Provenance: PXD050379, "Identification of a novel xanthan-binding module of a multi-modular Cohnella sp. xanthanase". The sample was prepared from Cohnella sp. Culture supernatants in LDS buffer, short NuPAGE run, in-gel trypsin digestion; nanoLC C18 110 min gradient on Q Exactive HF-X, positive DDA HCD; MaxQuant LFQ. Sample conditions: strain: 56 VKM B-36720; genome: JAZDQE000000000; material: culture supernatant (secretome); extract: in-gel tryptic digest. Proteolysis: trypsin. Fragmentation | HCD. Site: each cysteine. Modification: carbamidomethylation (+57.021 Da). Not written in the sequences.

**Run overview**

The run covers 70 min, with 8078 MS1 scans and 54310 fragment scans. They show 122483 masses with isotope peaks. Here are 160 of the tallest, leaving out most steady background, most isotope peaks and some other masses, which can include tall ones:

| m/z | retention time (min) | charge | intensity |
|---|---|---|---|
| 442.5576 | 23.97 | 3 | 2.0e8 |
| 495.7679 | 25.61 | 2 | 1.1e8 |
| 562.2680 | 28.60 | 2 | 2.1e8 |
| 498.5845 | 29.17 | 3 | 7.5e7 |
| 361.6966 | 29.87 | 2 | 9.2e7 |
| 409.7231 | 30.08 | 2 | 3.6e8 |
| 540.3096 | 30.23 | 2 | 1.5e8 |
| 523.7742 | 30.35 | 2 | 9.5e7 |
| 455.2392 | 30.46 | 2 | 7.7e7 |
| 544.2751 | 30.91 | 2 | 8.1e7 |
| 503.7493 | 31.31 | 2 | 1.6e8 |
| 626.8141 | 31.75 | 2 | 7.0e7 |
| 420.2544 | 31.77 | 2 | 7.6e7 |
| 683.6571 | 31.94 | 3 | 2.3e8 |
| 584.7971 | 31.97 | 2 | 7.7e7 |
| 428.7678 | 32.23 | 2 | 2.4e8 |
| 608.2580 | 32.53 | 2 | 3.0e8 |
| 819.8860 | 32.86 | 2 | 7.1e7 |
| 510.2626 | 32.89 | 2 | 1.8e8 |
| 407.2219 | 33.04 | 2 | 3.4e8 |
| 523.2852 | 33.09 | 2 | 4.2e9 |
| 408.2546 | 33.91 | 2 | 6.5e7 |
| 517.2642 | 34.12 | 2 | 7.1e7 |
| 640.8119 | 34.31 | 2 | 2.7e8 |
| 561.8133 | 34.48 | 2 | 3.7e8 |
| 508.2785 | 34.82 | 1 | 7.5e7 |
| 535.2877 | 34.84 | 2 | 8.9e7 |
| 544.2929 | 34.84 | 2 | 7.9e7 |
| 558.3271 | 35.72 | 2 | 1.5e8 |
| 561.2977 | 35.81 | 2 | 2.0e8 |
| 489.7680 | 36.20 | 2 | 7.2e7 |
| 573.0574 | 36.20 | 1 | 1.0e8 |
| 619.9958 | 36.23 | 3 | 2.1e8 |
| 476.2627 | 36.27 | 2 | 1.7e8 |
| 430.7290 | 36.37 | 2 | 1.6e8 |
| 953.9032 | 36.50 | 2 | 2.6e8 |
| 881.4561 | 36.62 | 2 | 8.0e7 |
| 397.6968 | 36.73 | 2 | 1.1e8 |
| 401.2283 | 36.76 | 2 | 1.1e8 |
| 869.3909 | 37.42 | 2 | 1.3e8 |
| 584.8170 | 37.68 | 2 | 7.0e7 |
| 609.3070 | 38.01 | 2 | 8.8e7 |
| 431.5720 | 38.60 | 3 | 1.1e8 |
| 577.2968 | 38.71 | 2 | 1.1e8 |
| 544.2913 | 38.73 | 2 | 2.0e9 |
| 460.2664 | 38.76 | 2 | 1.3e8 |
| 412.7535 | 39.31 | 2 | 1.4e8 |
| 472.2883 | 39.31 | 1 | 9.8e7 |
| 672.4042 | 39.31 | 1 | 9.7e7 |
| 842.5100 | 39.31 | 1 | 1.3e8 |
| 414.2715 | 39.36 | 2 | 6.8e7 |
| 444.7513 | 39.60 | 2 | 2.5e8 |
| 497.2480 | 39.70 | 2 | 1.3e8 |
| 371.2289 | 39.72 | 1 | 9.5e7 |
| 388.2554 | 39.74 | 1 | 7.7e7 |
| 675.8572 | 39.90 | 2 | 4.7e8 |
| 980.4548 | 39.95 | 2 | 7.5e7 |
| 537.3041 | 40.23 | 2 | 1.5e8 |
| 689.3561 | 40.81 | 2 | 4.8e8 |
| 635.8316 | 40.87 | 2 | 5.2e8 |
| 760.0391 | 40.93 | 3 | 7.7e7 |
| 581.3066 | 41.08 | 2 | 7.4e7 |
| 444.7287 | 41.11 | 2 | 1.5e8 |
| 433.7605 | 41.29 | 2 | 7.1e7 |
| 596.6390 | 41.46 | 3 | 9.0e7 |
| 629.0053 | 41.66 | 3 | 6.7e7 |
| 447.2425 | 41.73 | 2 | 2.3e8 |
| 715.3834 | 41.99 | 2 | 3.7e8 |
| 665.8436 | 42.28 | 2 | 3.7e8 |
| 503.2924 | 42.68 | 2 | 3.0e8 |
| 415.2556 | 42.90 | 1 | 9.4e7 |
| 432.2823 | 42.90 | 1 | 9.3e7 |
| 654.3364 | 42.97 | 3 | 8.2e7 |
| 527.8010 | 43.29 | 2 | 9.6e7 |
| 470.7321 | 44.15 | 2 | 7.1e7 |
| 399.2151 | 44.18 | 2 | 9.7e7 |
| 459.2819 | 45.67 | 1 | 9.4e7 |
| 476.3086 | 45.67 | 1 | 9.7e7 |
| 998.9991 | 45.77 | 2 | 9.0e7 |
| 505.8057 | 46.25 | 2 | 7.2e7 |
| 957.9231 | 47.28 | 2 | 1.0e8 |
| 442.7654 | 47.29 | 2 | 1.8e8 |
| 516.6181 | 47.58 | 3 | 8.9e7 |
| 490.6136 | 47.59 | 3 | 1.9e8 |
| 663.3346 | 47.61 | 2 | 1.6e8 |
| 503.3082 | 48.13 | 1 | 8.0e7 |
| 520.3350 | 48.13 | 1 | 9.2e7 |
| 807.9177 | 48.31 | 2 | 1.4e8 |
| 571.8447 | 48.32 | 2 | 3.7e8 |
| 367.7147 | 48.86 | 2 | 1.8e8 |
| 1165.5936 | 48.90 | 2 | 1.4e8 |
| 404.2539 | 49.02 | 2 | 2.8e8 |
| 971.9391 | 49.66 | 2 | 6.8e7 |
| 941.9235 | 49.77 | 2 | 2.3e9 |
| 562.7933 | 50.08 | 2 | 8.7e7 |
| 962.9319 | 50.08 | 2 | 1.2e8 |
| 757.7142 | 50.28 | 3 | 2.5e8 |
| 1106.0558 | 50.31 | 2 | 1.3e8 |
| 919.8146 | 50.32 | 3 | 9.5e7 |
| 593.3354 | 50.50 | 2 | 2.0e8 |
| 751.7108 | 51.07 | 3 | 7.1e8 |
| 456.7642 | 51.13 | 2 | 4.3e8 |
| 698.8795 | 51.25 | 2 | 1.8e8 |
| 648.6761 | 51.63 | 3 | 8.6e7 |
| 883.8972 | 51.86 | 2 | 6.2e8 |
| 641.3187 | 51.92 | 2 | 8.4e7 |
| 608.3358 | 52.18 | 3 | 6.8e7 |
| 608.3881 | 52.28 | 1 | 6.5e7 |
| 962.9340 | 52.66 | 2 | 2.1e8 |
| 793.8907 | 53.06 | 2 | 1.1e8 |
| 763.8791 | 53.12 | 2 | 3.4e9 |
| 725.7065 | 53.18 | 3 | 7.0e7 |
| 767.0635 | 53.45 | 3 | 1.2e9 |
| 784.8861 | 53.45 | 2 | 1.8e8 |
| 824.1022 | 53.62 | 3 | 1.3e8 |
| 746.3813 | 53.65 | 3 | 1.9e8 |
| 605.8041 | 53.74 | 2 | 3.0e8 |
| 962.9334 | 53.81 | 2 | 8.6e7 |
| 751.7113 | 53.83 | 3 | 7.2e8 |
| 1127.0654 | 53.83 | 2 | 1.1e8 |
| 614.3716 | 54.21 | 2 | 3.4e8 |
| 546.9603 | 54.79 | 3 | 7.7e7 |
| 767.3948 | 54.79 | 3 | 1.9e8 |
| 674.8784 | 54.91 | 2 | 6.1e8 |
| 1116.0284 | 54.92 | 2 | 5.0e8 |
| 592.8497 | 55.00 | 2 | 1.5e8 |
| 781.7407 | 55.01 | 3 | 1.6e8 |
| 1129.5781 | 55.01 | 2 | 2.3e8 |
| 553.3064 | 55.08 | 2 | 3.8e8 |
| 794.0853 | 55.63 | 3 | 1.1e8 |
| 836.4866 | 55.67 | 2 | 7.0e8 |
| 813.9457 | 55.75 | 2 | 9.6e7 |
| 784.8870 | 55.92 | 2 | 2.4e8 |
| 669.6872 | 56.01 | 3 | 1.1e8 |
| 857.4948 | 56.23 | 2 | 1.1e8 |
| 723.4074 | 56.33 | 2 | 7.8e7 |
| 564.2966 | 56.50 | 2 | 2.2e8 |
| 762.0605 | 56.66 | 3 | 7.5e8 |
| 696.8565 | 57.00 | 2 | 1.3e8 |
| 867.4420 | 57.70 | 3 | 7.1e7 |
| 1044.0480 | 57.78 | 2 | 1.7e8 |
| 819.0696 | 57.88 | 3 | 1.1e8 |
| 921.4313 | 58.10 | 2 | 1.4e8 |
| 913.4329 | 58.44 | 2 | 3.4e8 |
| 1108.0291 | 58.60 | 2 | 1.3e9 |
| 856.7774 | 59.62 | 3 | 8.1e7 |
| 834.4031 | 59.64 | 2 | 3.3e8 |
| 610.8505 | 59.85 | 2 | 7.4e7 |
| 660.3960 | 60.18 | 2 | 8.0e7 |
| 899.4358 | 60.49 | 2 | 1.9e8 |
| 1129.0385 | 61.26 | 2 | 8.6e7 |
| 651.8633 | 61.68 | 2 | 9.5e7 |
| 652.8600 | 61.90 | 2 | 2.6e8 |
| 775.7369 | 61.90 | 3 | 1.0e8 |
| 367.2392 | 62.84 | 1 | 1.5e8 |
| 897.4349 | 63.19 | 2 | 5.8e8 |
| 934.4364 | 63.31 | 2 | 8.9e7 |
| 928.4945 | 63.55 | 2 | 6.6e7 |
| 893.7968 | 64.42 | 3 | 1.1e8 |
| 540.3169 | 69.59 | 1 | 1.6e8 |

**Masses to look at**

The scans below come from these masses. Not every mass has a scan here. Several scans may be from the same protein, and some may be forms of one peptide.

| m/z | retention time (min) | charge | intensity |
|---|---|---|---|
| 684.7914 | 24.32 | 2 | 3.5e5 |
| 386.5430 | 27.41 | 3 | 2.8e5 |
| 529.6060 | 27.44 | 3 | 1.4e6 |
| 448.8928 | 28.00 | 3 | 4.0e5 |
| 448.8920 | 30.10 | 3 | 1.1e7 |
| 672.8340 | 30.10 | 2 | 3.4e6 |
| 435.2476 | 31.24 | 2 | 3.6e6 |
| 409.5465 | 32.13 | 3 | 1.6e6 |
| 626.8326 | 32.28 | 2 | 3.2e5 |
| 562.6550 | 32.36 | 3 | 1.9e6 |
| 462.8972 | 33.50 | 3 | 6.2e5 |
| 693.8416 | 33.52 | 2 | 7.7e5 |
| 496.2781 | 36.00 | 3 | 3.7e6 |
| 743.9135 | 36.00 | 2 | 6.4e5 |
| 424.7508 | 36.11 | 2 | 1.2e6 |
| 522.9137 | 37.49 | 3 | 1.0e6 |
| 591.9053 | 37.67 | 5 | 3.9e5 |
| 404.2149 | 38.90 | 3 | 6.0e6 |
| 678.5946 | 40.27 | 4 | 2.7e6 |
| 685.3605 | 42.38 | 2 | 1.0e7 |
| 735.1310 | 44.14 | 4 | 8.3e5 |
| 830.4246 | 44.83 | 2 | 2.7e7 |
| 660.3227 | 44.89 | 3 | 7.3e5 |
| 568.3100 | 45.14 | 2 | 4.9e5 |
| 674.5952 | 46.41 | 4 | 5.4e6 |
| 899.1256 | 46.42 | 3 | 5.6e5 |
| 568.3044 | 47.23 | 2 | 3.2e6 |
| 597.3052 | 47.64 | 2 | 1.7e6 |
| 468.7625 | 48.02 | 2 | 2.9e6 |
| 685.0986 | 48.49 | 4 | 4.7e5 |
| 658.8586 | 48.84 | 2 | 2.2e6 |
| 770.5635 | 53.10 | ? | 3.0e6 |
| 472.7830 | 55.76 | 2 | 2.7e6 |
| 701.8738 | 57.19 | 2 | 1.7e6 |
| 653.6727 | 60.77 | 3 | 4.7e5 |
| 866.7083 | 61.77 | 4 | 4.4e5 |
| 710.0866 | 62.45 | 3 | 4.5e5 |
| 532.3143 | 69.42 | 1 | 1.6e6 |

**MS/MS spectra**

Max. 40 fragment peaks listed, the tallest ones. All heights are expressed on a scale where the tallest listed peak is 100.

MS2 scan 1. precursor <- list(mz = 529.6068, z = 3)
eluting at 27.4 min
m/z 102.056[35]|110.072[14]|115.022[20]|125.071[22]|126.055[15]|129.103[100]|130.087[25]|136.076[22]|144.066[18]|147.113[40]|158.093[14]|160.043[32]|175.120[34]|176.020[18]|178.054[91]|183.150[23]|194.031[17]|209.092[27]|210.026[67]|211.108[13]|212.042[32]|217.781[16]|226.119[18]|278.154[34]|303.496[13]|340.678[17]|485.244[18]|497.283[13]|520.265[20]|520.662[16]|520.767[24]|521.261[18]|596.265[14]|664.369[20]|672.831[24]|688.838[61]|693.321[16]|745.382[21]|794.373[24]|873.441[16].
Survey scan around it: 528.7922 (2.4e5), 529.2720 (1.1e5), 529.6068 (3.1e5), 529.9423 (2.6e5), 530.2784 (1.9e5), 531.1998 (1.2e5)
Candidate sequences:
1) NKAQTHLTSAAADMK, 90%
Source protein: Sugar ABC transporter substrate-binding protein (chvE, A0ABT6TLF7, Cohnella hashimotonis)
Labelled peaks: {"immonium H": 110.072, "y1-H2O+": 129.103, "y1-NH3+": 130.087, "y1+": 147.113, "b2-NH3+": 226.119, "y2+": 278.154, "b6++": 340.678, "y13++": 672.831, "y7+": 693.321, "y8+": 794.373}

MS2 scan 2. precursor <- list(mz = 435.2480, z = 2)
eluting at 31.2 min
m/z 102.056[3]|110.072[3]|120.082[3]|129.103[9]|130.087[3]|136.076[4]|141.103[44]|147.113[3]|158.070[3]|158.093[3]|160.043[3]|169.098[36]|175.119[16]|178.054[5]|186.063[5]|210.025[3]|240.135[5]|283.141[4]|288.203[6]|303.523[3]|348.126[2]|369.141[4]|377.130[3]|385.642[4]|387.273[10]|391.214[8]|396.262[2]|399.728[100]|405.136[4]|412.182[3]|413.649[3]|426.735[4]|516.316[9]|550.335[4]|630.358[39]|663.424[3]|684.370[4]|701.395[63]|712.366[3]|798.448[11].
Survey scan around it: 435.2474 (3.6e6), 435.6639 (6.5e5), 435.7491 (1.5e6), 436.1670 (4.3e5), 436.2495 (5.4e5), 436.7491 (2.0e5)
Candidate sequences:
1) APANEVLR, 99%
Source protein: Phage tail sheath subtilisin-like domain-containing protein (KB449_11860, A0ABT6TG29, Cohnella hashimotonis)
Labelled peaks: {"immonium E": 102.056, "a2+": 141.103, "y1-NH3+": 158.093, "b2+": 169.098, "y1+": 175.119, "b3+": 240.135, "internal-PAN": 283.141, "y2+": 288.203, "y3+": 387.273, "y7-NH3++": 391.214, "y7++": 399.728, "internal-PANE": 412.182, "prec-NH3++": 426.735, "y4+": 516.316, "y5+": 630.358, "y6-NH3+": 684.370, "y6+": 701.395, "y7+": 798.448}

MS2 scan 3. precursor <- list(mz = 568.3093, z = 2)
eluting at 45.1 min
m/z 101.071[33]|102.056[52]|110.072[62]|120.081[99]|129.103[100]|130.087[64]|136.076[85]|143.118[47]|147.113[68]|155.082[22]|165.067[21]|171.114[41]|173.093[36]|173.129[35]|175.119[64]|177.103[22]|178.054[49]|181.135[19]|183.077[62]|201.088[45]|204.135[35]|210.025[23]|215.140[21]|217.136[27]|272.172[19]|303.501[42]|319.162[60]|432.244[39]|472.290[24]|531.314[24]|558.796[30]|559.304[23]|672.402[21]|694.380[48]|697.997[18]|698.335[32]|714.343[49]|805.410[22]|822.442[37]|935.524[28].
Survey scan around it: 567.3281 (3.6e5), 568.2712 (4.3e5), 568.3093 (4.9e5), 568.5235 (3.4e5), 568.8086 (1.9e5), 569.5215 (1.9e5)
Candidate sequences:
1) [+42.0106]-ASIQYVIDGK, 80%
Source protein: Sugar ABC transporter substrate-binding protein (chvE, A0ABT6TLF7, Cohnella hashimotonis), if the peptide is right
Labelled peaks: {"immonium Q": 101.071, "y1-H2O+": 129.103, "y1-NH3+": 130.087, "immonium Y": 136.076, "y1+": 147.113, "a2+": 173.093, "b2-H2O+": 183.077, "b2+": 201.088, "y2+": 204.135, "y3+": 319.162, "y4+": 432.244, "y5+": 531.314, "prec-H2O++": 559.304, "y6+": 694.380, "y7-NH3+": 805.410, "y7+": 822.442, "y8+": 935.524}

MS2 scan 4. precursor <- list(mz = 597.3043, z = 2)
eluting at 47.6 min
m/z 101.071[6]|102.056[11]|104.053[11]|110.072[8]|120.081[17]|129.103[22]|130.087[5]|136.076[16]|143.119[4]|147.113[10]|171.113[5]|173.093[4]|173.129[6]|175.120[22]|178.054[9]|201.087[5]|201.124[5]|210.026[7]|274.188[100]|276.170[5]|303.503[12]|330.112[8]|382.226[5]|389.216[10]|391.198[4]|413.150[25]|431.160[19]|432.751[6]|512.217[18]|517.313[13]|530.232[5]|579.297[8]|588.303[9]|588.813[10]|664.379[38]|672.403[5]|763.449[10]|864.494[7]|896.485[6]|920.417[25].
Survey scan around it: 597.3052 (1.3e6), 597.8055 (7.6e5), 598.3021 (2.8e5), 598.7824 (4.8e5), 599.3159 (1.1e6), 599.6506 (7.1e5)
Candidate sequences:
1) [-17.0265]-QSMTVFKDVR, 99%
Source protein: Sugar ABC transporter substrate-binding protein (chvE, A0ABT6TLF7, Cohnella hashimotonis)
Labelled peaks: {"immonium Q": 101.071, "immonium M": 104.053, "immonium F": 120.081, "internal-TV-CO": 173.129, "y1+": 175.120, "internal-TV": 201.124, "y2+": 274.188, "internal-FK": 276.170, "b3+": 330.112, "y6++": 382.226, "y3+": 389.216, "internal-FKD": 391.198, "b4-H2O+": 413.150, "b4+": 431.160, "y7++": 432.751, "b5-H2O+": 512.217, "y4+": 517.313, "b5+": 530.232, "prec-H2O++": 588.303, "y5+": 664.379, "y6+": 763.449, "y7+": 864.494, "b8+": 920.417}

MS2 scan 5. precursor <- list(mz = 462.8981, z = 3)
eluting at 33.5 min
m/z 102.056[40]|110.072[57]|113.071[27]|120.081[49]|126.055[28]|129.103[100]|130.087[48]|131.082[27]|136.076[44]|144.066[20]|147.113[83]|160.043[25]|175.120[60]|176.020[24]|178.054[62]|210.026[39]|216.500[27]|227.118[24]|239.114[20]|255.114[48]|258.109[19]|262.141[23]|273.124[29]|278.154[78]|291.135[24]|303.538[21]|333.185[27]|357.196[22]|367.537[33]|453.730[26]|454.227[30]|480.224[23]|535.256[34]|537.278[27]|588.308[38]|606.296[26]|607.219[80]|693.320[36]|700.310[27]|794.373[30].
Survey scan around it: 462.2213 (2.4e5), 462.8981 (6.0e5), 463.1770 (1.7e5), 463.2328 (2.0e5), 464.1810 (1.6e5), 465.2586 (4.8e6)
Against scan 1, the neutral mass is about 200.13 Da lighter. The peaks in common include that scan's y1+, y2+, y7+ and y8+.
Candidate sequences:
1) [+42.0106]-AQTHLTSAAADMK, 85%
Source protein: Sugar ABC transporter substrate-binding protein (chvE, A0ABT6TLF7, Cohnella hashimotonis)
Labelled peaks: {"immonium H": 110.072, "y1-H2O+": 129.103, "y1-NH3+": 130.087, "y1+": 147.113, "internal-AAD": 258.109, "y2+": 278.154, "y9++": 454.227, "b4+": 480.224, "y5+": 535.256, "y6+": 606.296, "y7+": 693.320, "y8+": 794.373}

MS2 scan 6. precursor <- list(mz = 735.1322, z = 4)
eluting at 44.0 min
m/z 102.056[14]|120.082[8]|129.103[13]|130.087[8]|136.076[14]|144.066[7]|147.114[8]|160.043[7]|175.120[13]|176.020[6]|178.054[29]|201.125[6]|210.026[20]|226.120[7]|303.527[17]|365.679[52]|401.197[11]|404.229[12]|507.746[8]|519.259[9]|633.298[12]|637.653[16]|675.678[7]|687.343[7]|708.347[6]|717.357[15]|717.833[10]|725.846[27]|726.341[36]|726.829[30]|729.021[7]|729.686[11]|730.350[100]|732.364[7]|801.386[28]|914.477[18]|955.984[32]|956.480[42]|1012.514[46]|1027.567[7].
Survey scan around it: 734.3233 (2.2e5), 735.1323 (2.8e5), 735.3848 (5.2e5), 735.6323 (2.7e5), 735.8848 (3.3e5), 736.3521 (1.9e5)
Candidate sequences:
1) NKAQTHLTSAAADMKGDVAILAPNDGTAR, 90%
Source protein: Sugar ABC transporter substrate-binding protein (chvE, A0ABT6TLF7, Cohnella hashimotonis)
Labelled peaks: {"y1+": 175.120, "b2-NH3+": 226.120, "y7++": 365.679, "y8++": 401.197, "y4+": 404.229, "y5+": 519.259, "y6+": 633.298, "b19+++": 637.653, "y7+": 730.350, "y8+": 801.386, "y9+": 914.477, "b19++": 955.984, "b19++ isotope": 956.480, "b20++": 1012.514, "y10+": 1027.567}

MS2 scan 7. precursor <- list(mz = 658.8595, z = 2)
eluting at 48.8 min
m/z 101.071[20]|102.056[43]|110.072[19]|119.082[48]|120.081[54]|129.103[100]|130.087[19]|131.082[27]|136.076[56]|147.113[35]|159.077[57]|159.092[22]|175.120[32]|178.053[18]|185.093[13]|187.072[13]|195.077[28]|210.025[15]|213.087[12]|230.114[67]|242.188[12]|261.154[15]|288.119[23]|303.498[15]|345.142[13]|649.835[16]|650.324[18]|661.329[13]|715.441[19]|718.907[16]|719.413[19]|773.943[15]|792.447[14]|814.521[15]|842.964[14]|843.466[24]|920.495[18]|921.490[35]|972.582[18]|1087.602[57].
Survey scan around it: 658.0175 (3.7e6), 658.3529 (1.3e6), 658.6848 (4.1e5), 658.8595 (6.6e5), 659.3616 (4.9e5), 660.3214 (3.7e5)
Candidate sequences:
1) TQDGTVDIAGIVK, 90%
Source protein: Mannonate dehydratase (uxuA, A0ABT6TKS3, Cohnella hashimotonis)
Labelled peaks: {"immonium Q": 101.071, "y1-H2O+": 129.103, "y1-NH3+": 130.087, "y1+": 147.113, "b2-NH3+": 213.087, "b2+": 230.114, "b3+": 345.142, "y7+": 715.441, "y10+": 972.582, "y11+": 1087.602}

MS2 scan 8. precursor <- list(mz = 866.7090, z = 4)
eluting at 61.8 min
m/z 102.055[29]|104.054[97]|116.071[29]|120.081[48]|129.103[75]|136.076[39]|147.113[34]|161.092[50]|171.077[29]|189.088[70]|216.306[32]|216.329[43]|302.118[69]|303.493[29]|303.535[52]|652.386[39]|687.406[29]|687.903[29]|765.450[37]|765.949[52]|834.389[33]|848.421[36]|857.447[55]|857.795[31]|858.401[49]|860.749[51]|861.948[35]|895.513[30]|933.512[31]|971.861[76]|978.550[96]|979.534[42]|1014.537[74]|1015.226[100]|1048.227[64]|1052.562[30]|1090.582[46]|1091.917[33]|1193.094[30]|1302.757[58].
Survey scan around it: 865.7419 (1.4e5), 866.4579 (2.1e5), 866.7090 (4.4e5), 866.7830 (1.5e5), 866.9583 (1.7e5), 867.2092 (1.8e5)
Candidate sequences:
1) STMTQDDIDNGRLICVIGVAPVKPAEFVIFR via the M+2 peak, 65%
2) STMTQDDIDN[+0.9840]GRLICVIGVAPVKPAEFVIFR via the M+1 peak, 20%
The 1 Da shift has two readings: isotope or deamidation.
Source protein: Phage tail sheath subtilisin-like domain-containing protein (KB449_11860, A0ABT6TG29, Cohnella hashimotonis)
Labelled peaks, taking the likeliest candidate: {"immonium E": 102.055, "immonium M": 104.054, "immonium F": 120.081, "a2+": 161.092, "b2-H2O+": 171.077, "b2+": 189.088, "b3-H2O+": 302.118, "y12++": 687.406, "y12++ isotope": 687.903, "y14++": 765.450, "y14++ isotope": 765.949, "prec-NH3++++": 861.948, "y25+++": 933.512, "y26+++": 971.861, "y8+": 978.550, "y27+++": 1014.537, "y28+++": 1048.227, "y29+++": 1091.917, "y11+": 1302.757}

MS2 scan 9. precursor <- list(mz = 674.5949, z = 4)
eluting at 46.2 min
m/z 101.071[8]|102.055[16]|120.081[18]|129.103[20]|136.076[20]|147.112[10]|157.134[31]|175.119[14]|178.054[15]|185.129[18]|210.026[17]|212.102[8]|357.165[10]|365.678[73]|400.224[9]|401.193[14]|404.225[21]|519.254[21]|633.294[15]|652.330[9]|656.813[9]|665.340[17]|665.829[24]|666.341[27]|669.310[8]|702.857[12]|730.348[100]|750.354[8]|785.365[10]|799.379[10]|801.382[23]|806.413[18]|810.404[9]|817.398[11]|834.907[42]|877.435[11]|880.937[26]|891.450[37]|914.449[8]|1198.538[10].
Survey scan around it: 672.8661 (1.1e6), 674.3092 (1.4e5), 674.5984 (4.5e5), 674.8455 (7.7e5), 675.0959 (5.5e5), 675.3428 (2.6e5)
Relative to scan 6, the neutral mass is about 242.15 Da lighter. The peaks in common include scan 6's y1+, y4+, y5+, y6+, y7+, y7++, y8+ and y8++. Shifted by that mass, divided by the ion's charge: scan 6's b19++ to 834.907 (b17++ here), b20++ to 891.450 (b18++ here).
Candidate sequences:
1) AQTHLTSAAADMKGDVAILAPNDGTAR, 99%
Source protein: Sugar ABC transporter substrate-binding protein (chvE, A0ABT6TLF7, Cohnella hashimotonis)
Labelled peaks: {"immonium Q": 101.071, "internal-AI-CO": 157.134, "y1+": 175.119, "internal-AI": 185.129, "internal-PN": 212.102, "y7-NH3++": 357.165, "y7++": 365.678, "y8++": 401.193, "y4+": 404.225, "y5+": 519.254, "y6+": 633.294, "b6+": 652.330, "y7+": 730.348, "b16++": 799.379, "y8+": 801.382, "y16-NH3++": 806.413, "b8+": 810.404, "b25+++": 817.398, "b17++": 834.907, "b18++": 891.450, "b12+": 1198.538}

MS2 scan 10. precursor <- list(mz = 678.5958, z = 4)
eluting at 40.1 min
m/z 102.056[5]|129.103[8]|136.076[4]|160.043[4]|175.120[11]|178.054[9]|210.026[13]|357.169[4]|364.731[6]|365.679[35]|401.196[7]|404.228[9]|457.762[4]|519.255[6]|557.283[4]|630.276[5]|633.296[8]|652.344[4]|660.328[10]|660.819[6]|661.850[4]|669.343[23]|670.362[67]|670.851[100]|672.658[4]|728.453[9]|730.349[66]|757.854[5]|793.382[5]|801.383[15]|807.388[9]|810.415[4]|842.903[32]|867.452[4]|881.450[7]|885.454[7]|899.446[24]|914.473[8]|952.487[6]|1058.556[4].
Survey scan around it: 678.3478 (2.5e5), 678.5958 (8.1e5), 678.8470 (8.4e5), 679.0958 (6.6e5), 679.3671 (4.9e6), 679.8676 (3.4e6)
Relative to scan 9, this peptide measures about 16.00 Da heavier. Recurring here: scan 9's y1+, y4+, y5+, y6+, y7+, y7++, y8+ and y8++. Shifted by that mass, divided by the ion's charge: scan 9's b16++ to 807.388, b17++ to 842.903, b18++ to 899.446.
Candidate sequences:
1) AQTHLTSAAADM[+15.9949]KGDVAILAPNDGTAR, 99%
Source protein: Sugar ABC transporter substrate-binding protein (chvE, A0ABT6TLF7, Cohnella hashimotonis)
Labelled peaks: {"y1+": 175.120, "y7-NH3++": 357.169, "y7++": 365.679, "y8++": 401.196, "y4+": 404.228, "y5+": 519.255, "y6+": 633.296, "b6+": 652.344, "y7+": 730.349, "b15++": 757.854, "b8-NH3+": 793.382, "y8+": 801.383, "b16++": 807.388, "b8+": 810.415, "b17++": 842.903, "b9+": 881.450, "b18++": 899.446, "y9+": 914.473, "b10+": 952.487}

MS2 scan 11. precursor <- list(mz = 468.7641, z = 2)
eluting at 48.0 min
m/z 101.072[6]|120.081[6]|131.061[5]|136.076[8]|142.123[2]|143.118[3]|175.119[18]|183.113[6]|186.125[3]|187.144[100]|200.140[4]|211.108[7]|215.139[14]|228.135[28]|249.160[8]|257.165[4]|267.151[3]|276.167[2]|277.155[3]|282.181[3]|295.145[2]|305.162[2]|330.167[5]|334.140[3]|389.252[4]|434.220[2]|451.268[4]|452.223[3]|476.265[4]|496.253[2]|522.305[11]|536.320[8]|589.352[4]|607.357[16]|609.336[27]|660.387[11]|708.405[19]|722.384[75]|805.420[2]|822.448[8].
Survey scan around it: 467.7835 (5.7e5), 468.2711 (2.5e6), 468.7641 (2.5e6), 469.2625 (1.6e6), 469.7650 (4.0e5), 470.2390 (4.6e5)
Candidate sequences:
1) TIDAFLTR, 99%
Source protein: Phage tail sheath subtilisin-like domain-containing protein (KB449_11860, A0ABT6TG29, Cohnella hashimotonis)
Labelled peaks: {"immonium F": 120.081, "y1+": 175.119, "a2+": 187.144, "b2+": 215.139, "y2+": 276.167, "b3+": 330.167, "internal-DAF": 334.140, "y3+": 389.252, "y4+": 536.320, "y5-H2O+": 589.352, "y5+": 607.357, "y6+": 722.384}

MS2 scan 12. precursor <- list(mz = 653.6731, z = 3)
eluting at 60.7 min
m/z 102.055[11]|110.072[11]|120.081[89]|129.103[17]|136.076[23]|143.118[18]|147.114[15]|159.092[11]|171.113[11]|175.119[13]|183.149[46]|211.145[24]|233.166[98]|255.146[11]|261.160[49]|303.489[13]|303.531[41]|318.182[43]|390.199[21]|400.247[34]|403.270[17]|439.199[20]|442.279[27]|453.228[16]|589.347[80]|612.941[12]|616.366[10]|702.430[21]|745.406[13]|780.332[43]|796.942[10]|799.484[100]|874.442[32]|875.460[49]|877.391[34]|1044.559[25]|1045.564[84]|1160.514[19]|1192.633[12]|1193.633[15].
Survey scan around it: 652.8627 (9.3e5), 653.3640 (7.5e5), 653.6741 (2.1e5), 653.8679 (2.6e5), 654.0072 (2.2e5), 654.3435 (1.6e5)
Candidate sequences:
1) MAIHPDDPPWPIFGLPR, 99%
Source protein: Mannonate dehydratase (uxuA, A0ABT6TKS3, Cohnella hashimotonis)
Labelled peaks: {"immonium H": 110.072, "immonium F": 120.081, "internal-GL-CO": 143.118, "immonium W": 159.092, "internal-GL": 171.113, "y1+": 175.119, "internal-PI-CO": 183.149, "internal-PI": 211.145, "internal-IF-CO": 233.166, "y2-NH3+": 255.146, "internal-IF": 261.160, "internal-IFG": 318.182, "y7++": 400.247, "b8++": 439.199, "y4+": 442.279, "b4+": 453.228, "y5+": 589.347, "y6+": 702.430, "b7+": 780.332, "y7+": 799.484, "b8+": 877.391, "b10+": 1160.514}

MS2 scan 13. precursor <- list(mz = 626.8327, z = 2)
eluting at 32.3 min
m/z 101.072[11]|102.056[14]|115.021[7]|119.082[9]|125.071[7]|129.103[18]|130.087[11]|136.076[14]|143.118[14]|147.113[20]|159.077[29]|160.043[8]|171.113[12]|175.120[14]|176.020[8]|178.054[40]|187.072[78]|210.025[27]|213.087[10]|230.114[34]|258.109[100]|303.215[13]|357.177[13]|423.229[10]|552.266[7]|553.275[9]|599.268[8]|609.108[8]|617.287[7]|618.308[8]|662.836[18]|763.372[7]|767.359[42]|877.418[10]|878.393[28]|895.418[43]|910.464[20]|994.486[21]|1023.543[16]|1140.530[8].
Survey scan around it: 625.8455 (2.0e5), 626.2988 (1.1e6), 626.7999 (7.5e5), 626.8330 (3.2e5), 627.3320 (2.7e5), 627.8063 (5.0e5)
Candidate sequences:
1) TQIYEVTDKR, 90%
Source protein: Phage tail sheath subtilisin-like domain-containing protein (KB449_11860, A0ABT6TG29, Cohnella hashimotonis)
Labelled peaks: {"immonium Q": 101.072, "immonium E": 102.056, "immonium Y": 136.076, "y1+": 175.120, "b2-NH3+": 213.087, "b2+": 230.114, "y2+": 303.215, "y7+": 910.464, "y8+": 1023.543}
Likely interfering peptide: DAAVQSQEFEK (2+, m/z 626.30): y1+ 147.113, b2+ 187.072, b3+ 258.109, b4+ 357.177, y4+ 552.266, y6+ 767.359, y7+ 895.418, y8+ 994.486

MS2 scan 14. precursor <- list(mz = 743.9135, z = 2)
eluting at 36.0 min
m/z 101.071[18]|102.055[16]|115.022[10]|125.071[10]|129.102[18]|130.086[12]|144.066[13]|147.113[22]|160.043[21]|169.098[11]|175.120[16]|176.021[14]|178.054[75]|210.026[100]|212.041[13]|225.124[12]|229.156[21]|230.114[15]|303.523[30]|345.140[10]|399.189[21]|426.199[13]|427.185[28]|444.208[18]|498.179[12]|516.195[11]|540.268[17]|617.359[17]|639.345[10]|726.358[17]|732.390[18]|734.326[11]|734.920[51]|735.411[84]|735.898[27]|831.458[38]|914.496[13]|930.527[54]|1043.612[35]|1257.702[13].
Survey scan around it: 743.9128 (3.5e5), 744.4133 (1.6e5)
Candidate sequences:
1) QTDVIVVDKD[+14.0157]NVK, 70%
2) QTDVIVVDK[+14.0157]DNVK, 20%
The doubt is over which residue is modified.
Source protein: Sugar ABC transporter substrate-binding protein (chvE, A0ABT6TLF7, Cohnella hashimotonis)
Labelled peaks, taking the likeliest candidate: {"a1+": 101.071, "y1-H2O+": 129.102, "y1-NH3+": 130.086, "y1+": 147.113, "y2-NH3+": 229.156, "b2+": 230.114, "b3+": 345.140, "b4-H2O+": 426.199, "b4-NH3+": 427.185, "b4+": 444.208, "b5-NH3+": 540.268, "y5+": 617.359, "y6+": 732.390, "y7+": 831.458, "y8+": 930.527, "y9+": 1043.612, "y11+": 1257.702}

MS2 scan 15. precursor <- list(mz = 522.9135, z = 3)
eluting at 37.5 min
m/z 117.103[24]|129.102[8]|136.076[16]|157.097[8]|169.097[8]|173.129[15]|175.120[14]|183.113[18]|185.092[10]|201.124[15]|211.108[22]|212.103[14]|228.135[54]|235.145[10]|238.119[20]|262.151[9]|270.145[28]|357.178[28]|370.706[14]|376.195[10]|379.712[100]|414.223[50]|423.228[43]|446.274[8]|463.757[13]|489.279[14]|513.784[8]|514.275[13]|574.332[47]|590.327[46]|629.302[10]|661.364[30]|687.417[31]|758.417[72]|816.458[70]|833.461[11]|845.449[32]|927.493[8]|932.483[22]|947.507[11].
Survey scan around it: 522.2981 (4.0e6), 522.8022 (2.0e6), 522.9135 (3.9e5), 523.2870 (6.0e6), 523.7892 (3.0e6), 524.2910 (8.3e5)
Candidate sequences:
1) VYENGDFIETSHR, 60%
Source protein: Mannonate dehydratase (uxuA, A0ABT6TKS3, Cohnella hashimotonis), if the peptide is right
Labelled peaks: {"immonium Y": 136.076, "y1+": 175.120, "a2+": 235.145, "y5+": 629.302}
Likely interfering peptide: LSSPATLNSR (2+, m/z 523.29): b2+ 201.124, y2+ 262.151, y3+ 376.195, y4+ 489.279, y5+ 590.327, y6+ 661.364, y7+ 758.417, y8+ 845.449, y9+ 932.483

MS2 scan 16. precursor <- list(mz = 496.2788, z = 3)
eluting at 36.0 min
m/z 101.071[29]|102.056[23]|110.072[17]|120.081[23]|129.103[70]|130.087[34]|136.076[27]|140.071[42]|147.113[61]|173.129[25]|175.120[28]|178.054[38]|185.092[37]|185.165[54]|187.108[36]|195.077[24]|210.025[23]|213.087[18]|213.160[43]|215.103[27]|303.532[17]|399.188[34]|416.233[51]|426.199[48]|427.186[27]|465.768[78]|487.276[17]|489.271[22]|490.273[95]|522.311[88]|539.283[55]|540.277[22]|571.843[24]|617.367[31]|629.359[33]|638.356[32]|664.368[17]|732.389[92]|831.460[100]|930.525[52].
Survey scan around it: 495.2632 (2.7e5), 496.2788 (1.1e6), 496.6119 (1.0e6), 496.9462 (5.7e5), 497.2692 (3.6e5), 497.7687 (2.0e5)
Candidate sequences: no peptide assigned

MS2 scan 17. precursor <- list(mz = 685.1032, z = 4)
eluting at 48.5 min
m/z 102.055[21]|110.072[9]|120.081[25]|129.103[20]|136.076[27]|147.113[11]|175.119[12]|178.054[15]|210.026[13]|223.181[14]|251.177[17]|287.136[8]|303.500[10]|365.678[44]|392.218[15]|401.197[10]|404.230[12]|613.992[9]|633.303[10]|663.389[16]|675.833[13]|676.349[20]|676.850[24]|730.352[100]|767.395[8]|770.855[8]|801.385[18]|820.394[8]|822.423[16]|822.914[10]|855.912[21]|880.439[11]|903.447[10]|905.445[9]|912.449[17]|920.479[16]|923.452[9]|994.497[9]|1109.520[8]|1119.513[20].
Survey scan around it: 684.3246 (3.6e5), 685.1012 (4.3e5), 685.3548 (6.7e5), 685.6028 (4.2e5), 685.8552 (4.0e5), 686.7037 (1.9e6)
Candidate sequences: none found

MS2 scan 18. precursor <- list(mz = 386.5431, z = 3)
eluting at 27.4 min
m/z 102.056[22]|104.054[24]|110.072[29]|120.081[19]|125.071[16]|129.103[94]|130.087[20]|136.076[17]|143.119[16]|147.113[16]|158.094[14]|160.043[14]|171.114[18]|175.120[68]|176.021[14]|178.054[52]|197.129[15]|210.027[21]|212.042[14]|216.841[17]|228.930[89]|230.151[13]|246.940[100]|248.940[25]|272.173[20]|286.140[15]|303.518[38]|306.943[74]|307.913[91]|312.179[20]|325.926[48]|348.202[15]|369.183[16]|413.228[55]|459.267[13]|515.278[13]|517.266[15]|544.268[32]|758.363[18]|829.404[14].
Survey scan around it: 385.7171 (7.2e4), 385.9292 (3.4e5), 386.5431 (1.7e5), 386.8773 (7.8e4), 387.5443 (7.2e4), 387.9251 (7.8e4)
Candidate sequences:
1) TKVADVMTHR, 99%
Source protein: a variant or close relative of Phage tail sheath subtilisin-like domain-containing protein (KB449_11860, A0ABT6TG29, Cohnella hashimotonis)
Labelled peaks: {"immonium M": 104.054, "immonium H": 110.072, "y1-NH3+": 158.094, "y1+": 175.120, "b2+": 230.151, "internal-VAD": 286.140, "y2+": 312.179, "y3+": 413.228, "y4+": 544.268, "y6+": 758.363, "y7+": 829.404}

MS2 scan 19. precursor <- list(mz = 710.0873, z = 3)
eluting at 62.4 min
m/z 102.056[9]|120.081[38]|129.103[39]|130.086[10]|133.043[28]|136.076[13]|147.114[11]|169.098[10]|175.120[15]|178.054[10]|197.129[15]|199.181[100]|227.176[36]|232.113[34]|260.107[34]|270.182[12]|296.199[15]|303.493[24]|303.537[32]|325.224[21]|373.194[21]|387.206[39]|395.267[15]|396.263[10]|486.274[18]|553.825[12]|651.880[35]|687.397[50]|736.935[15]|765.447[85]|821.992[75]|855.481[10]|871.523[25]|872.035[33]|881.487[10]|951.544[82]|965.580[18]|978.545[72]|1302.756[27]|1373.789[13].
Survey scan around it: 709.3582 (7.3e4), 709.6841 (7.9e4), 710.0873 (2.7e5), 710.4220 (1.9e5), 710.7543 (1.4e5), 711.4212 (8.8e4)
Candidate sequences:
1) LICVIGVAPVKPAEFVIFR, 99%
Source protein: Phage tail sheath subtilisin-like domain-containing protein (KB449_11860, A0ABT6TG29, Cohnella hashimotonis)
Labelled peaks: {"immonium E": 102.056, "immonium F": 120.081, "immonium C(cam)": 133.043, "internal-AP": 169.098, "y1+": 175.120, "internal-PV": 197.129, "a2+": 199.181, "b2+": 227.176, "internal-CV-CO": 232.113, "internal-CV": 260.107, "internal-VIG": 270.182, "internal-PVK": 325.224, "internal-ICV": 373.194, "b3+": 387.206, "internal-APVK": 396.263, "b4+": 486.274, "y9++": 553.825, "y11++": 651.880, "y12++": 687.397, "y13++": 736.935, "y14++": 765.447, "y15++": 821.992, "y16++": 871.523, "y7+": 881.487, "y17++": 951.544, "y8+": 978.545, "y11+": 1302.756, "y12+": 1373.789}

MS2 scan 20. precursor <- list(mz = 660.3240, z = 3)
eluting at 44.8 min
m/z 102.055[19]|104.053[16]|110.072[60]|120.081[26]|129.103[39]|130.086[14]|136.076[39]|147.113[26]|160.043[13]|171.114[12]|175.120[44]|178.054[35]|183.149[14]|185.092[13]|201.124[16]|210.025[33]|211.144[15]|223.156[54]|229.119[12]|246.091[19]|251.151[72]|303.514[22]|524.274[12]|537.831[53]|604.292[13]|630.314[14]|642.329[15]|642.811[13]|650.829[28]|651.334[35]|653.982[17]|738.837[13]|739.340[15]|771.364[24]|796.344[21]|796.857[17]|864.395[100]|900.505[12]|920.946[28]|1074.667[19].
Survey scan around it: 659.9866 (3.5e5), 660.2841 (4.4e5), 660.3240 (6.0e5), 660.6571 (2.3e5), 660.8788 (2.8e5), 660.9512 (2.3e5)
Candidate sequences:
1) HLWGEVCRPGYGLYDR via the M+1 peak, 75%
Source protein: Mannonate dehydratase (uxuA, A0ABT6TKS3, Cohnella hashimotonis), if the peptide is right
Labelled peaks: {"immonium E": 102.055, "immonium H": 110.072, "immonium Y": 136.076, "internal-GL": 171.114, "y1+": 175.120, "internal-EV-CO": 201.124, "a2+": 223.156, "internal-EV": 229.119, "b2+": 251.151, "prec-H2O+++": 653.982, "y13++": 771.364, "y15++": 920.946}

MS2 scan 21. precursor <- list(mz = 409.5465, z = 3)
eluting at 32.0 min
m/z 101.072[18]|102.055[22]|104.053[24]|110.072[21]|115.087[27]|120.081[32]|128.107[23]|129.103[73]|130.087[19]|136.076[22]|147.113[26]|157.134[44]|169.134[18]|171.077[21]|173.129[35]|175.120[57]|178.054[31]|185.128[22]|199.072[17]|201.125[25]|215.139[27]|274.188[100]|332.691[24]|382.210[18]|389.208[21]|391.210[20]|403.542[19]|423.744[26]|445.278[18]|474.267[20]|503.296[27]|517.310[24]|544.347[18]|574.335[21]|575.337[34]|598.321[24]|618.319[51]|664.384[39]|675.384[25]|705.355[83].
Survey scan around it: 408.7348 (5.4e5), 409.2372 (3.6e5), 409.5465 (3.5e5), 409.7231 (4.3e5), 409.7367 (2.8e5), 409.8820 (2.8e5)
Relative to scan 4, this peptide measures about 33.02 Da heavier. The peaks in common include scan 4's y1+, y2+, y3+, y4+ and y5+.
Candidate sequences:
1) QSM[+15.9949]TVFKDVR, 99%
Source protein: Sugar ABC transporter substrate-binding protein (chvE, A0ABT6TLF7, Cohnella hashimotonis)
Labelled peaks: {"a1+": 101.072, "immonium M": 104.053, "immonium F": 120.081, "y1+": 175.120, "b2-NH3+": 199.072, "y2+": 274.188, "y5++": 332.691, "y3+": 389.208, "prec-H2O+++": 403.542, "y7-H2O++": 423.744, "y4+": 517.310, "y5+": 664.384}

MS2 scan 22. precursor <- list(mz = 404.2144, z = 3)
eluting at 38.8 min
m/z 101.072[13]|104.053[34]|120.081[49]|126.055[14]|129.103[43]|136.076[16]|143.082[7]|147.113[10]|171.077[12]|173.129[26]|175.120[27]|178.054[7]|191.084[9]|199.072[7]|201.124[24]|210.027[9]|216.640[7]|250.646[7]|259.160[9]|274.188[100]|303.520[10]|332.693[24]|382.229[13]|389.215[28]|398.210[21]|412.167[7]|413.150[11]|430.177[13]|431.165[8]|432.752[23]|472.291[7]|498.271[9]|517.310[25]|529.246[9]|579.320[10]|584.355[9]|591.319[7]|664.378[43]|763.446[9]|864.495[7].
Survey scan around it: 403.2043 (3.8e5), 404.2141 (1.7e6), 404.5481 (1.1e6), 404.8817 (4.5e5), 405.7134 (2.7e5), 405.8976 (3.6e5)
Against scan 21, the neutral mass is about 16.00 Da lighter. The peaks in common include scan 21's y1+, y2+, y3+, y4+, y5+ and y5++.
Candidate sequences:
1) QSMTVFKDVR, 99%
Source protein: Sugar ABC transporter substrate-binding protein (chvE, A0ABT6TLF7, Cohnella hashimotonis)
Labelled peaks: {"a1+": 101.072, "immonium M": 104.053, "immonium F": 120.081, "internal-TV-CO": 173.129, "y1+": 175.120, "b2-NH3+": 199.072, "internal-TV": 201.124, "y4-NH3++": 250.646, "y4++": 259.160, "y2+": 274.188, "y5++": 332.693, "y6++": 382.229, "y3+": 389.215, "prec-H2O+++": 398.210, "b4-H2O+": 430.177, "y7++": 432.752, "y8++": 498.271, "y4+": 517.310, "b5-H2O+": 529.246, "y5+": 664.378, "y6+": 763.446, "y7+": 864.495}

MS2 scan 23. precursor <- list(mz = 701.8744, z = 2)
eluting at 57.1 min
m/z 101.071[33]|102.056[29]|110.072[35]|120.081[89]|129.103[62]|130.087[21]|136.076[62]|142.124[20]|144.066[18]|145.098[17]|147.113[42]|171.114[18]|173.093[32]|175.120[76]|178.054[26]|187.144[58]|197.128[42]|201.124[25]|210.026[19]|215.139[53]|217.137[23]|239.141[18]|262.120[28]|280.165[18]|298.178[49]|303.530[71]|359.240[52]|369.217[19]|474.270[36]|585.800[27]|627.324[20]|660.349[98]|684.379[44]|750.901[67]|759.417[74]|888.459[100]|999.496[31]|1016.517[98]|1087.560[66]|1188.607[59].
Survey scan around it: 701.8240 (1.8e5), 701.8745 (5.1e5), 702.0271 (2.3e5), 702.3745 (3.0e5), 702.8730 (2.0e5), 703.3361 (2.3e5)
Candidate sequences: no peptide assigned

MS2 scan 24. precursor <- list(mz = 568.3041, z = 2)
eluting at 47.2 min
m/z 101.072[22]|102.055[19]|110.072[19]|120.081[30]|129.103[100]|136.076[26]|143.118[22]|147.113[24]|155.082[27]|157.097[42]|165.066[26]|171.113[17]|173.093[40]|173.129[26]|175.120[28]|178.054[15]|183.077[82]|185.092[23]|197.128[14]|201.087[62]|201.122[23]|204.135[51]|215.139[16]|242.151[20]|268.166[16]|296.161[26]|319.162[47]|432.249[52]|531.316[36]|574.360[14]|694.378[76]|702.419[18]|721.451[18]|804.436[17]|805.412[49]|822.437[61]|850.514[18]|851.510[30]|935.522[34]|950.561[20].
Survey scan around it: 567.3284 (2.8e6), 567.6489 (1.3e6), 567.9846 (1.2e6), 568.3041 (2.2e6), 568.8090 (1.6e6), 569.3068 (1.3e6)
Candidate sequences:
1) [+42.0106]-ASIQYVIDGK, 80%
Source protein: Sugar ABC transporter substrate-binding protein (chvE, A0ABT6TLF7, Cohnella hashimotonis), if the peptide is right
Labelled peaks: {"immonium Q": 101.072, "y1-H2O+": 129.103, "immonium Y": 136.076, "y1+": 147.113, "a2+": 173.093, "internal-SI-CO": 173.129, "b2-H2O+": 183.077, "b2+": 201.087, "internal-SI": 201.122, "y2+": 204.135, "internal-IQ": 242.151, "b3-H2O+": 296.161, "y3+": 319.162, "y4+": 432.249, "y5+": 531.316, "y6+": 694.378, "y7-NH3+": 805.412, "y7+": 822.437, "y8+": 935.522}

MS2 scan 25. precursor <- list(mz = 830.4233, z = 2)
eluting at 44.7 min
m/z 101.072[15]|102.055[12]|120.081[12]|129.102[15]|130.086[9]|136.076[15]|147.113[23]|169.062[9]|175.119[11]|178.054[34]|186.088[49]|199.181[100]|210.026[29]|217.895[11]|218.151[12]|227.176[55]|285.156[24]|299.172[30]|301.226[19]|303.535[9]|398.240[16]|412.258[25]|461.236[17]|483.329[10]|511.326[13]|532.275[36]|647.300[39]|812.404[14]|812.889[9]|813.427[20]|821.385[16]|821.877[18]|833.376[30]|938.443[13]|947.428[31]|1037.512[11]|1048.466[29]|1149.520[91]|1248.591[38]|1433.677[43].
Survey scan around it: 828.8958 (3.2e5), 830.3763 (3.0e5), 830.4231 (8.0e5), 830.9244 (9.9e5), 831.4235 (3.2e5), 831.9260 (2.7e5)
Candidate sequences:
1) IIGQVTTNWDANEAK, 99%
Source protein: Sugar ABC transporter substrate-binding protein (chvE, A0ABT6TLF7, Cohnella hashimotonis)
Labelled peaks: {"immonium Q": 101.072, "immonium E": 102.055, "y1-H2O+": 129.102, "y1-NH3+": 130.086, "y1+": 147.113, "internal-GQ": 186.088, "a2+": 199.181, "y2+": 218.151, "b2+": 227.176, "internal-GQV": 285.156, "internal-IGQ": 299.172, "internal-IGQV": 398.240, "b4+": 412.258, "y4+": 461.236, "a5+": 483.329, "b5+": 511.326, "y5+": 532.275, "y6+": 647.300, "y7+": 833.376, "y8+": 947.428, "y9+": 1048.466, "y10+": 1149.520, "y11+": 1248.591, "y13+": 1433.677}

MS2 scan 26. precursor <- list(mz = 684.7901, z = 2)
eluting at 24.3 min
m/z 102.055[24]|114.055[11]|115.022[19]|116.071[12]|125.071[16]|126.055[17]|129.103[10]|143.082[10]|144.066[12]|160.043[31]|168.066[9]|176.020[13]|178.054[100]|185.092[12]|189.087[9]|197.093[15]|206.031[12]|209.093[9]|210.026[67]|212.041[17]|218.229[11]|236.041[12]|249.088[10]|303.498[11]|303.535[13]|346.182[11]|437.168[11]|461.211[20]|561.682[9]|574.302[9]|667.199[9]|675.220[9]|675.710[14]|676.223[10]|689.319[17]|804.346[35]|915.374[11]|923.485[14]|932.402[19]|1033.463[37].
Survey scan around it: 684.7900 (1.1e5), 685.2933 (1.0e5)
Candidate sequences:
1) STM[+15.9949]TQDDIDNGR, 99%
Source protein: Phage tail sheath subtilisin-like domain-containing protein (KB449_11860, A0ABT6TG29, Cohnella hashimotonis)
Labelled peaks: {"b2+": 189.087, "y3+": 346.182, "b4+": 437.168, "y4+": 461.211, "y5+": 574.302, "y6+": 689.319, "y7+": 804.346, "y8-NH3+": 915.374, "y8+": 932.402, "y9+": 1033.463}

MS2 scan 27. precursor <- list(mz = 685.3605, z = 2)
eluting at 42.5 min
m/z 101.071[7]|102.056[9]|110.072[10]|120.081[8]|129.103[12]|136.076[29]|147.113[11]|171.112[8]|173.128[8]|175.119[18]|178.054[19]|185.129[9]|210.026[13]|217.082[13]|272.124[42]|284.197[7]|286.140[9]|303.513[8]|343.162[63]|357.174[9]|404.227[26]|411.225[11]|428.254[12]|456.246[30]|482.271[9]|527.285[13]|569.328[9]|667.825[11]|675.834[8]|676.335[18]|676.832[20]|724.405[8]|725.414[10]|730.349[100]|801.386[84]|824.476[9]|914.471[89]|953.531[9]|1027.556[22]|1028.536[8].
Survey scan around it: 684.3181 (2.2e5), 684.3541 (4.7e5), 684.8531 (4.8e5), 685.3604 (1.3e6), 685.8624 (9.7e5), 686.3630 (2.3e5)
Relative to scan 9, the neutral mass is about 1325.64 Da lighter. The peaks in common include that scan's y1+, y4+, y7+ and y8+.
Candidate sequences:
1) GDVAILAPNDGTAR, 99%
Source protein: Sugar ABC transporter substrate-binding protein (chvE, A0ABT6TLF7, Cohnella hashimotonis)
Labelled peaks: {"internal-VA": 171.112, "y1+": 175.119, "internal-AI": 185.129, "b3+": 272.124, "internal-VAI": 284.197, "internal-DVA": 286.140, "b4+": 343.162, "y4+": 404.227, "a5+": 428.254, "b5+": 456.246, "b6+": 569.328, "y7+": 730.349, "y8+": 801.386, "y9+": 914.471, "y10+": 1027.556}

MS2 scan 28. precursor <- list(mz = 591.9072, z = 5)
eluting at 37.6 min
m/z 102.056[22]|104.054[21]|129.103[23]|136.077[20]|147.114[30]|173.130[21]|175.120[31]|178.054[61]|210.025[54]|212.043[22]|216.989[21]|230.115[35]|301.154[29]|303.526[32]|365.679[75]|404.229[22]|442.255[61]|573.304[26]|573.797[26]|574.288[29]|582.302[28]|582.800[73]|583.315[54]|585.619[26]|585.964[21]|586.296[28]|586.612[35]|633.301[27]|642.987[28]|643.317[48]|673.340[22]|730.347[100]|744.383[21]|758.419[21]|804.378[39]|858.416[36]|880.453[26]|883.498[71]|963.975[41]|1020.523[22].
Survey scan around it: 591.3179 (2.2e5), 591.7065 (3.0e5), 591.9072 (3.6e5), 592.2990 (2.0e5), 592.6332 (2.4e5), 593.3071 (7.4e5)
Candidate sequences:
1) NKAQTHLTSAAADM[+15.9949]KGDVAILAPNDGTAR via the M+2 peak, 90%
Source protein: Sugar ABC transporter substrate-binding protein (chvE, A0ABT6TLF7, Cohnella hashimotonis)
Labelled peaks: {"immonium M": 104.054, "y1+": 175.120, "internal-SAA": 230.115, "internal-AQT": 301.154, "y7++": 365.679, "y4+": 404.229, "b17+++": 586.296, "y6+": 633.301, "b19+++": 642.987, "b19+++ isotope": 643.317, "y7+": 730.347, "y17++": 880.453, "b19++": 963.975, "b20++": 1020.523}

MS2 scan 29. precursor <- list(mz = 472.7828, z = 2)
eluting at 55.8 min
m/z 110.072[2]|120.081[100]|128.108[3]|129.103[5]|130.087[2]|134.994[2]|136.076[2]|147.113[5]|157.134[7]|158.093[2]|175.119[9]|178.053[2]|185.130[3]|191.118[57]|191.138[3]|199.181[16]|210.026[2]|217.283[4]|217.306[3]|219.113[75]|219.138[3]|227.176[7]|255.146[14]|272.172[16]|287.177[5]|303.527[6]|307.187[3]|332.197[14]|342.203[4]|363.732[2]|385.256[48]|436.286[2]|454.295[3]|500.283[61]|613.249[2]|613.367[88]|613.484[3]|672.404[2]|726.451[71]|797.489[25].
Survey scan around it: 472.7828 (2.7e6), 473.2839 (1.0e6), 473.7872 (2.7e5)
Candidate sequences:
1) FAILDIPR, 99%
Source protein: Phage tail sheath subtilisin-like domain-containing protein (KB449_11860, A0ABT6TG29, Cohnella hashimotonis)
Labelled peaks: {"immonium F": 120.081, "internal-AI-CO": 157.134, "y1-NH3+": 158.093, "y1+": 175.119, "internal-AI": 185.130, "a2+": 191.118, "internal-IL-CO": 199.181, "b2+": 219.113, "internal-IL": 227.176, "y2-NH3+": 255.146, "y2+": 272.172, "y5++": 307.187, "b3+": 332.197, "internal-ILD": 342.203, "y6++": 363.732, "y3+": 385.256, "y4+": 500.283, "y5+": 613.367, "y6+": 726.451, "y7+": 797.489}

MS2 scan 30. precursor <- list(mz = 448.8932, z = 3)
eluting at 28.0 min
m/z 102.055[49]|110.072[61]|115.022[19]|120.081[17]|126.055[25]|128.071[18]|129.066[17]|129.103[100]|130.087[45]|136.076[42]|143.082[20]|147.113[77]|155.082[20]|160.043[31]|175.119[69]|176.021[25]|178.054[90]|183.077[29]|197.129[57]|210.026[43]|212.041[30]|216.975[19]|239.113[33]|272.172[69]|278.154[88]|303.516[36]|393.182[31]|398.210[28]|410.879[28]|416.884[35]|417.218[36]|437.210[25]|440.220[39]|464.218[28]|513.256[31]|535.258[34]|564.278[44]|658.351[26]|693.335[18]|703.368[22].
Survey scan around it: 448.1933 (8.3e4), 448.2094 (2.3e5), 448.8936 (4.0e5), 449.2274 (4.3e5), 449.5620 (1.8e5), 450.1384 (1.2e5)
Relative to scan 5, the neutral mass is about 42.01 Da lighter. Shared peaks include scan 5's y1+, y2+ and y5+.
Candidate sequences:
1) AQTHLTSAAADMK, 99%
Source protein: Sugar ABC transporter substrate-binding protein (chvE, A0ABT6TLF7, Cohnella hashimotonis)
Labelled peaks: {"immonium H": 110.072, "y1-H2O+": 129.103, "y1-NH3+": 130.087, "y1+": 147.113, "b2-NH3+": 183.077, "y2+": 278.154, "y3+": 393.182, "y4+": 464.218, "y5+": 535.258, "y11-H2O++": 564.278}

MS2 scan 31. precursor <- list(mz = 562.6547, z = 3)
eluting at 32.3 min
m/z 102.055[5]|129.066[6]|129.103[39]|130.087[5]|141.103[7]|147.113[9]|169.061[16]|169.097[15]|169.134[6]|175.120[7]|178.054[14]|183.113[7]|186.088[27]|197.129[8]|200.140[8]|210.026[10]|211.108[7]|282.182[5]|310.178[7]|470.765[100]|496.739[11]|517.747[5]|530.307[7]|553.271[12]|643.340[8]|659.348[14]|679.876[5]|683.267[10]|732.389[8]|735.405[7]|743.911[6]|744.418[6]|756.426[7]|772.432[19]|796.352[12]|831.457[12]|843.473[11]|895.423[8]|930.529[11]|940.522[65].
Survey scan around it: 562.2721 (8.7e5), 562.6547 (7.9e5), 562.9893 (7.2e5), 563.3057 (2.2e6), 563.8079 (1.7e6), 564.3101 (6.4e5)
Candidate sequences: none found

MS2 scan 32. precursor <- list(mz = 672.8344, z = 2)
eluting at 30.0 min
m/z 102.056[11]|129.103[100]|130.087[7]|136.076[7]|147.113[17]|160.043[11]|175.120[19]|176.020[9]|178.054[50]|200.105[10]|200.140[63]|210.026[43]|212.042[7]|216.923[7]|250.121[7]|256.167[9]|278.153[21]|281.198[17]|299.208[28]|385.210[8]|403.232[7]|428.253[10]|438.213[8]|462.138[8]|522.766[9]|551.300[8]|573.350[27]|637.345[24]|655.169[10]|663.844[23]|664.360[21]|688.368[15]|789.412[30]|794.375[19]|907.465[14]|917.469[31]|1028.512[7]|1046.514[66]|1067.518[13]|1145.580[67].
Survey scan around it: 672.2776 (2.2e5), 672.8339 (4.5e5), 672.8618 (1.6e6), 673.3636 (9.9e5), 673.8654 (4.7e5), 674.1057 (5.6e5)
Compared with scan 5, the neutral mass is about 42.02 Da lighter. Recurring here: scan 5's y1+, y2+ and y8+. Moved by the same mass: scan 5's b4+ to 438.213.
Candidate sequences:
1) AQTHLTSAAADMK, 99%
Source protein: Sugar ABC transporter substrate-binding protein (chvE, A0ABT6TLF7, Cohnella hashimotonis)
Labelled peaks: {"y1-H2O+": 129.103, "y1-NH3+": 130.087, "y1+": 147.113, "b2+": 200.105, "y2+": 278.153, "b4+": 438.213, "y10++": 522.766, "b5+": 551.300, "prec-H2O++": 663.844, "y8+": 794.375, "y9+": 907.465, "b11+": 1067.518, "y11+": 1145.580}

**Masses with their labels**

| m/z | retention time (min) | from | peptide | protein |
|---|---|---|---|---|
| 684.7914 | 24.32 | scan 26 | STM[+15.9949]TQDDIDNGR | Phage tail sheath subtilisin-like domain-containing protein (A0ABT6TG29) |
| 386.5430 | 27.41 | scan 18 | TKVADVMTHR | a variant or close relative of Phage tail sheath subtilisin-like domain-containing protein (A0ABT6TG29) |
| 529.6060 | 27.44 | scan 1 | NKAQTHLTSAAADMK | chvE |
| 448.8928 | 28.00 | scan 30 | AQTHLTSAAADMK | chvE |
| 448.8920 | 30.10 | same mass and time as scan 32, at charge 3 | AQTHLTSAAADMK | chvE |
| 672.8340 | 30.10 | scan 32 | AQTHLTSAAADMK | chvE |
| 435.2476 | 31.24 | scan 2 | APANEVLR | Phage tail sheath subtilisin-like domain-containing protein (A0ABT6TG29) |
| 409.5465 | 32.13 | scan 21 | QSM[+15.9949]TVFKDVR | chvE |
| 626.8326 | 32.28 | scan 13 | TQIYEVTDKR | Phage tail sheath subtilisin-like domain-containing protein (A0ABT6TG29) |
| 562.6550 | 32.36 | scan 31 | no label | - |
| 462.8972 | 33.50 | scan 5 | [+42.0106]-AQTHLTSAAADMK | chvE |
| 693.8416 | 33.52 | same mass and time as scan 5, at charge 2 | [+42.0106]-AQTHLTSAAADMK | chvE |
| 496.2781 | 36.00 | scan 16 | no label | - |
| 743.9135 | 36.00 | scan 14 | QTDVIVVDKD[+14.0157]NVK (site uncertain) | chvE |
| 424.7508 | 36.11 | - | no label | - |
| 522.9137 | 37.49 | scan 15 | VYENGDFIETSHR (uncertain) | uxuA, if the peptide is right |
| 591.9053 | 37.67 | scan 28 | NKAQTHLTSAAADM[+15.9949]KGDVAILAPNDGTAR via the M+2 peak | chvE |
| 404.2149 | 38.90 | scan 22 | QSMTVFKDVR | chvE |
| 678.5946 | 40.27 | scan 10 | AQTHLTSAAADM[+15.9949]KGDVAILAPNDGTAR | chvE |
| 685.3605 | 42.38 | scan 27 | GDVAILAPNDGTAR | chvE |
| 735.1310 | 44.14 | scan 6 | NKAQTHLTSAAADMKGDVAILAPNDGTAR | chvE |
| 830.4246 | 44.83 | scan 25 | IIGQVTTNWDANEAK | chvE |
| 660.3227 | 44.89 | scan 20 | HLWGEVCRPGYGLYDR via the M+1 peak (uncertain) | uxuA, if the peptide is right |
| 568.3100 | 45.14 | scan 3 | [+42.0106]-ASIQYVIDGK (uncertain) | chvE, if the peptide is right |
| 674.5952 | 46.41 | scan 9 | AQTHLTSAAADMKGDVAILAPNDGTAR | chvE |
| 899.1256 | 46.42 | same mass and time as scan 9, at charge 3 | AQTHLTSAAADMKGDVAILAPNDGTAR | chvE |
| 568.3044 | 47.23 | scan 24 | [+42.0106]-ASIQYVIDGK (uncertain) | chvE, if the peptide is right |
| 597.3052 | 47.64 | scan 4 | [-17.0265]-QSMTVFKDVR | chvE |
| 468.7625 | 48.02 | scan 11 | TIDAFLTR | Phage tail sheath subtilisin-like domain-containing protein (A0ABT6TG29) |
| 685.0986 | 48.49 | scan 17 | no label | - |
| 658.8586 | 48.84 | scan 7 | TQDGTVDIAGIVK | uxuA |
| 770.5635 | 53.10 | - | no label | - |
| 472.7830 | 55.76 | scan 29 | FAILDIPR | Phage tail sheath subtilisin-like domain-containing protein (A0ABT6TG29) |
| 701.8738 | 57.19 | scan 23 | no label | - |
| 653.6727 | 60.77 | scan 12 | MAIHPDDPPWPIFGLPR | uxuA |
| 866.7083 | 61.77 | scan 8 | STMTQDDIDNGRLICVIGVAPVKPAEFVIFR via the M+2 peak (uncertain) | Phage tail sheath subtilisin-like domain-containing protein (A0ABT6TG29) |
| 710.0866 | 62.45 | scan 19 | LICVIGVAPVKPAEFVIFR | Phage tail sheath subtilisin-like domain-containing protein (A0ABT6TG29) |
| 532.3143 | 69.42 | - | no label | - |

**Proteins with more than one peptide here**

- Scans 1, 4, 5, 6, 9, 10, 14, 21, 22, 25, 27, 28, 30 and 32: 8 peptides of Sugar ABC transporter substrate-binding protein (chvE, A0ABT6TLF7, Cohnella hashimotonis). These scans cover residues 216-259, 294-303 and 339-351 of its 368 residues. Scans 3 and 24 may belong here too.
- Scans 2, 8, 11, 13, 18, 19, 26 and 29: 8 peptides of Phage tail sheath subtilisin-like domain-containing protein (KB449_11860, A0ABT6TG29, Cohnella hashimotonis) or of its close relatives.
- Scans 7 and 12: 2 peptides of Mannonate dehydratase (uxuA, A0ABT6TKS3, Cohnella hashimotonis). These scans cover residues 203-219 and 290-302 of its 365 residues. Scans 15 and 20 may belong here too.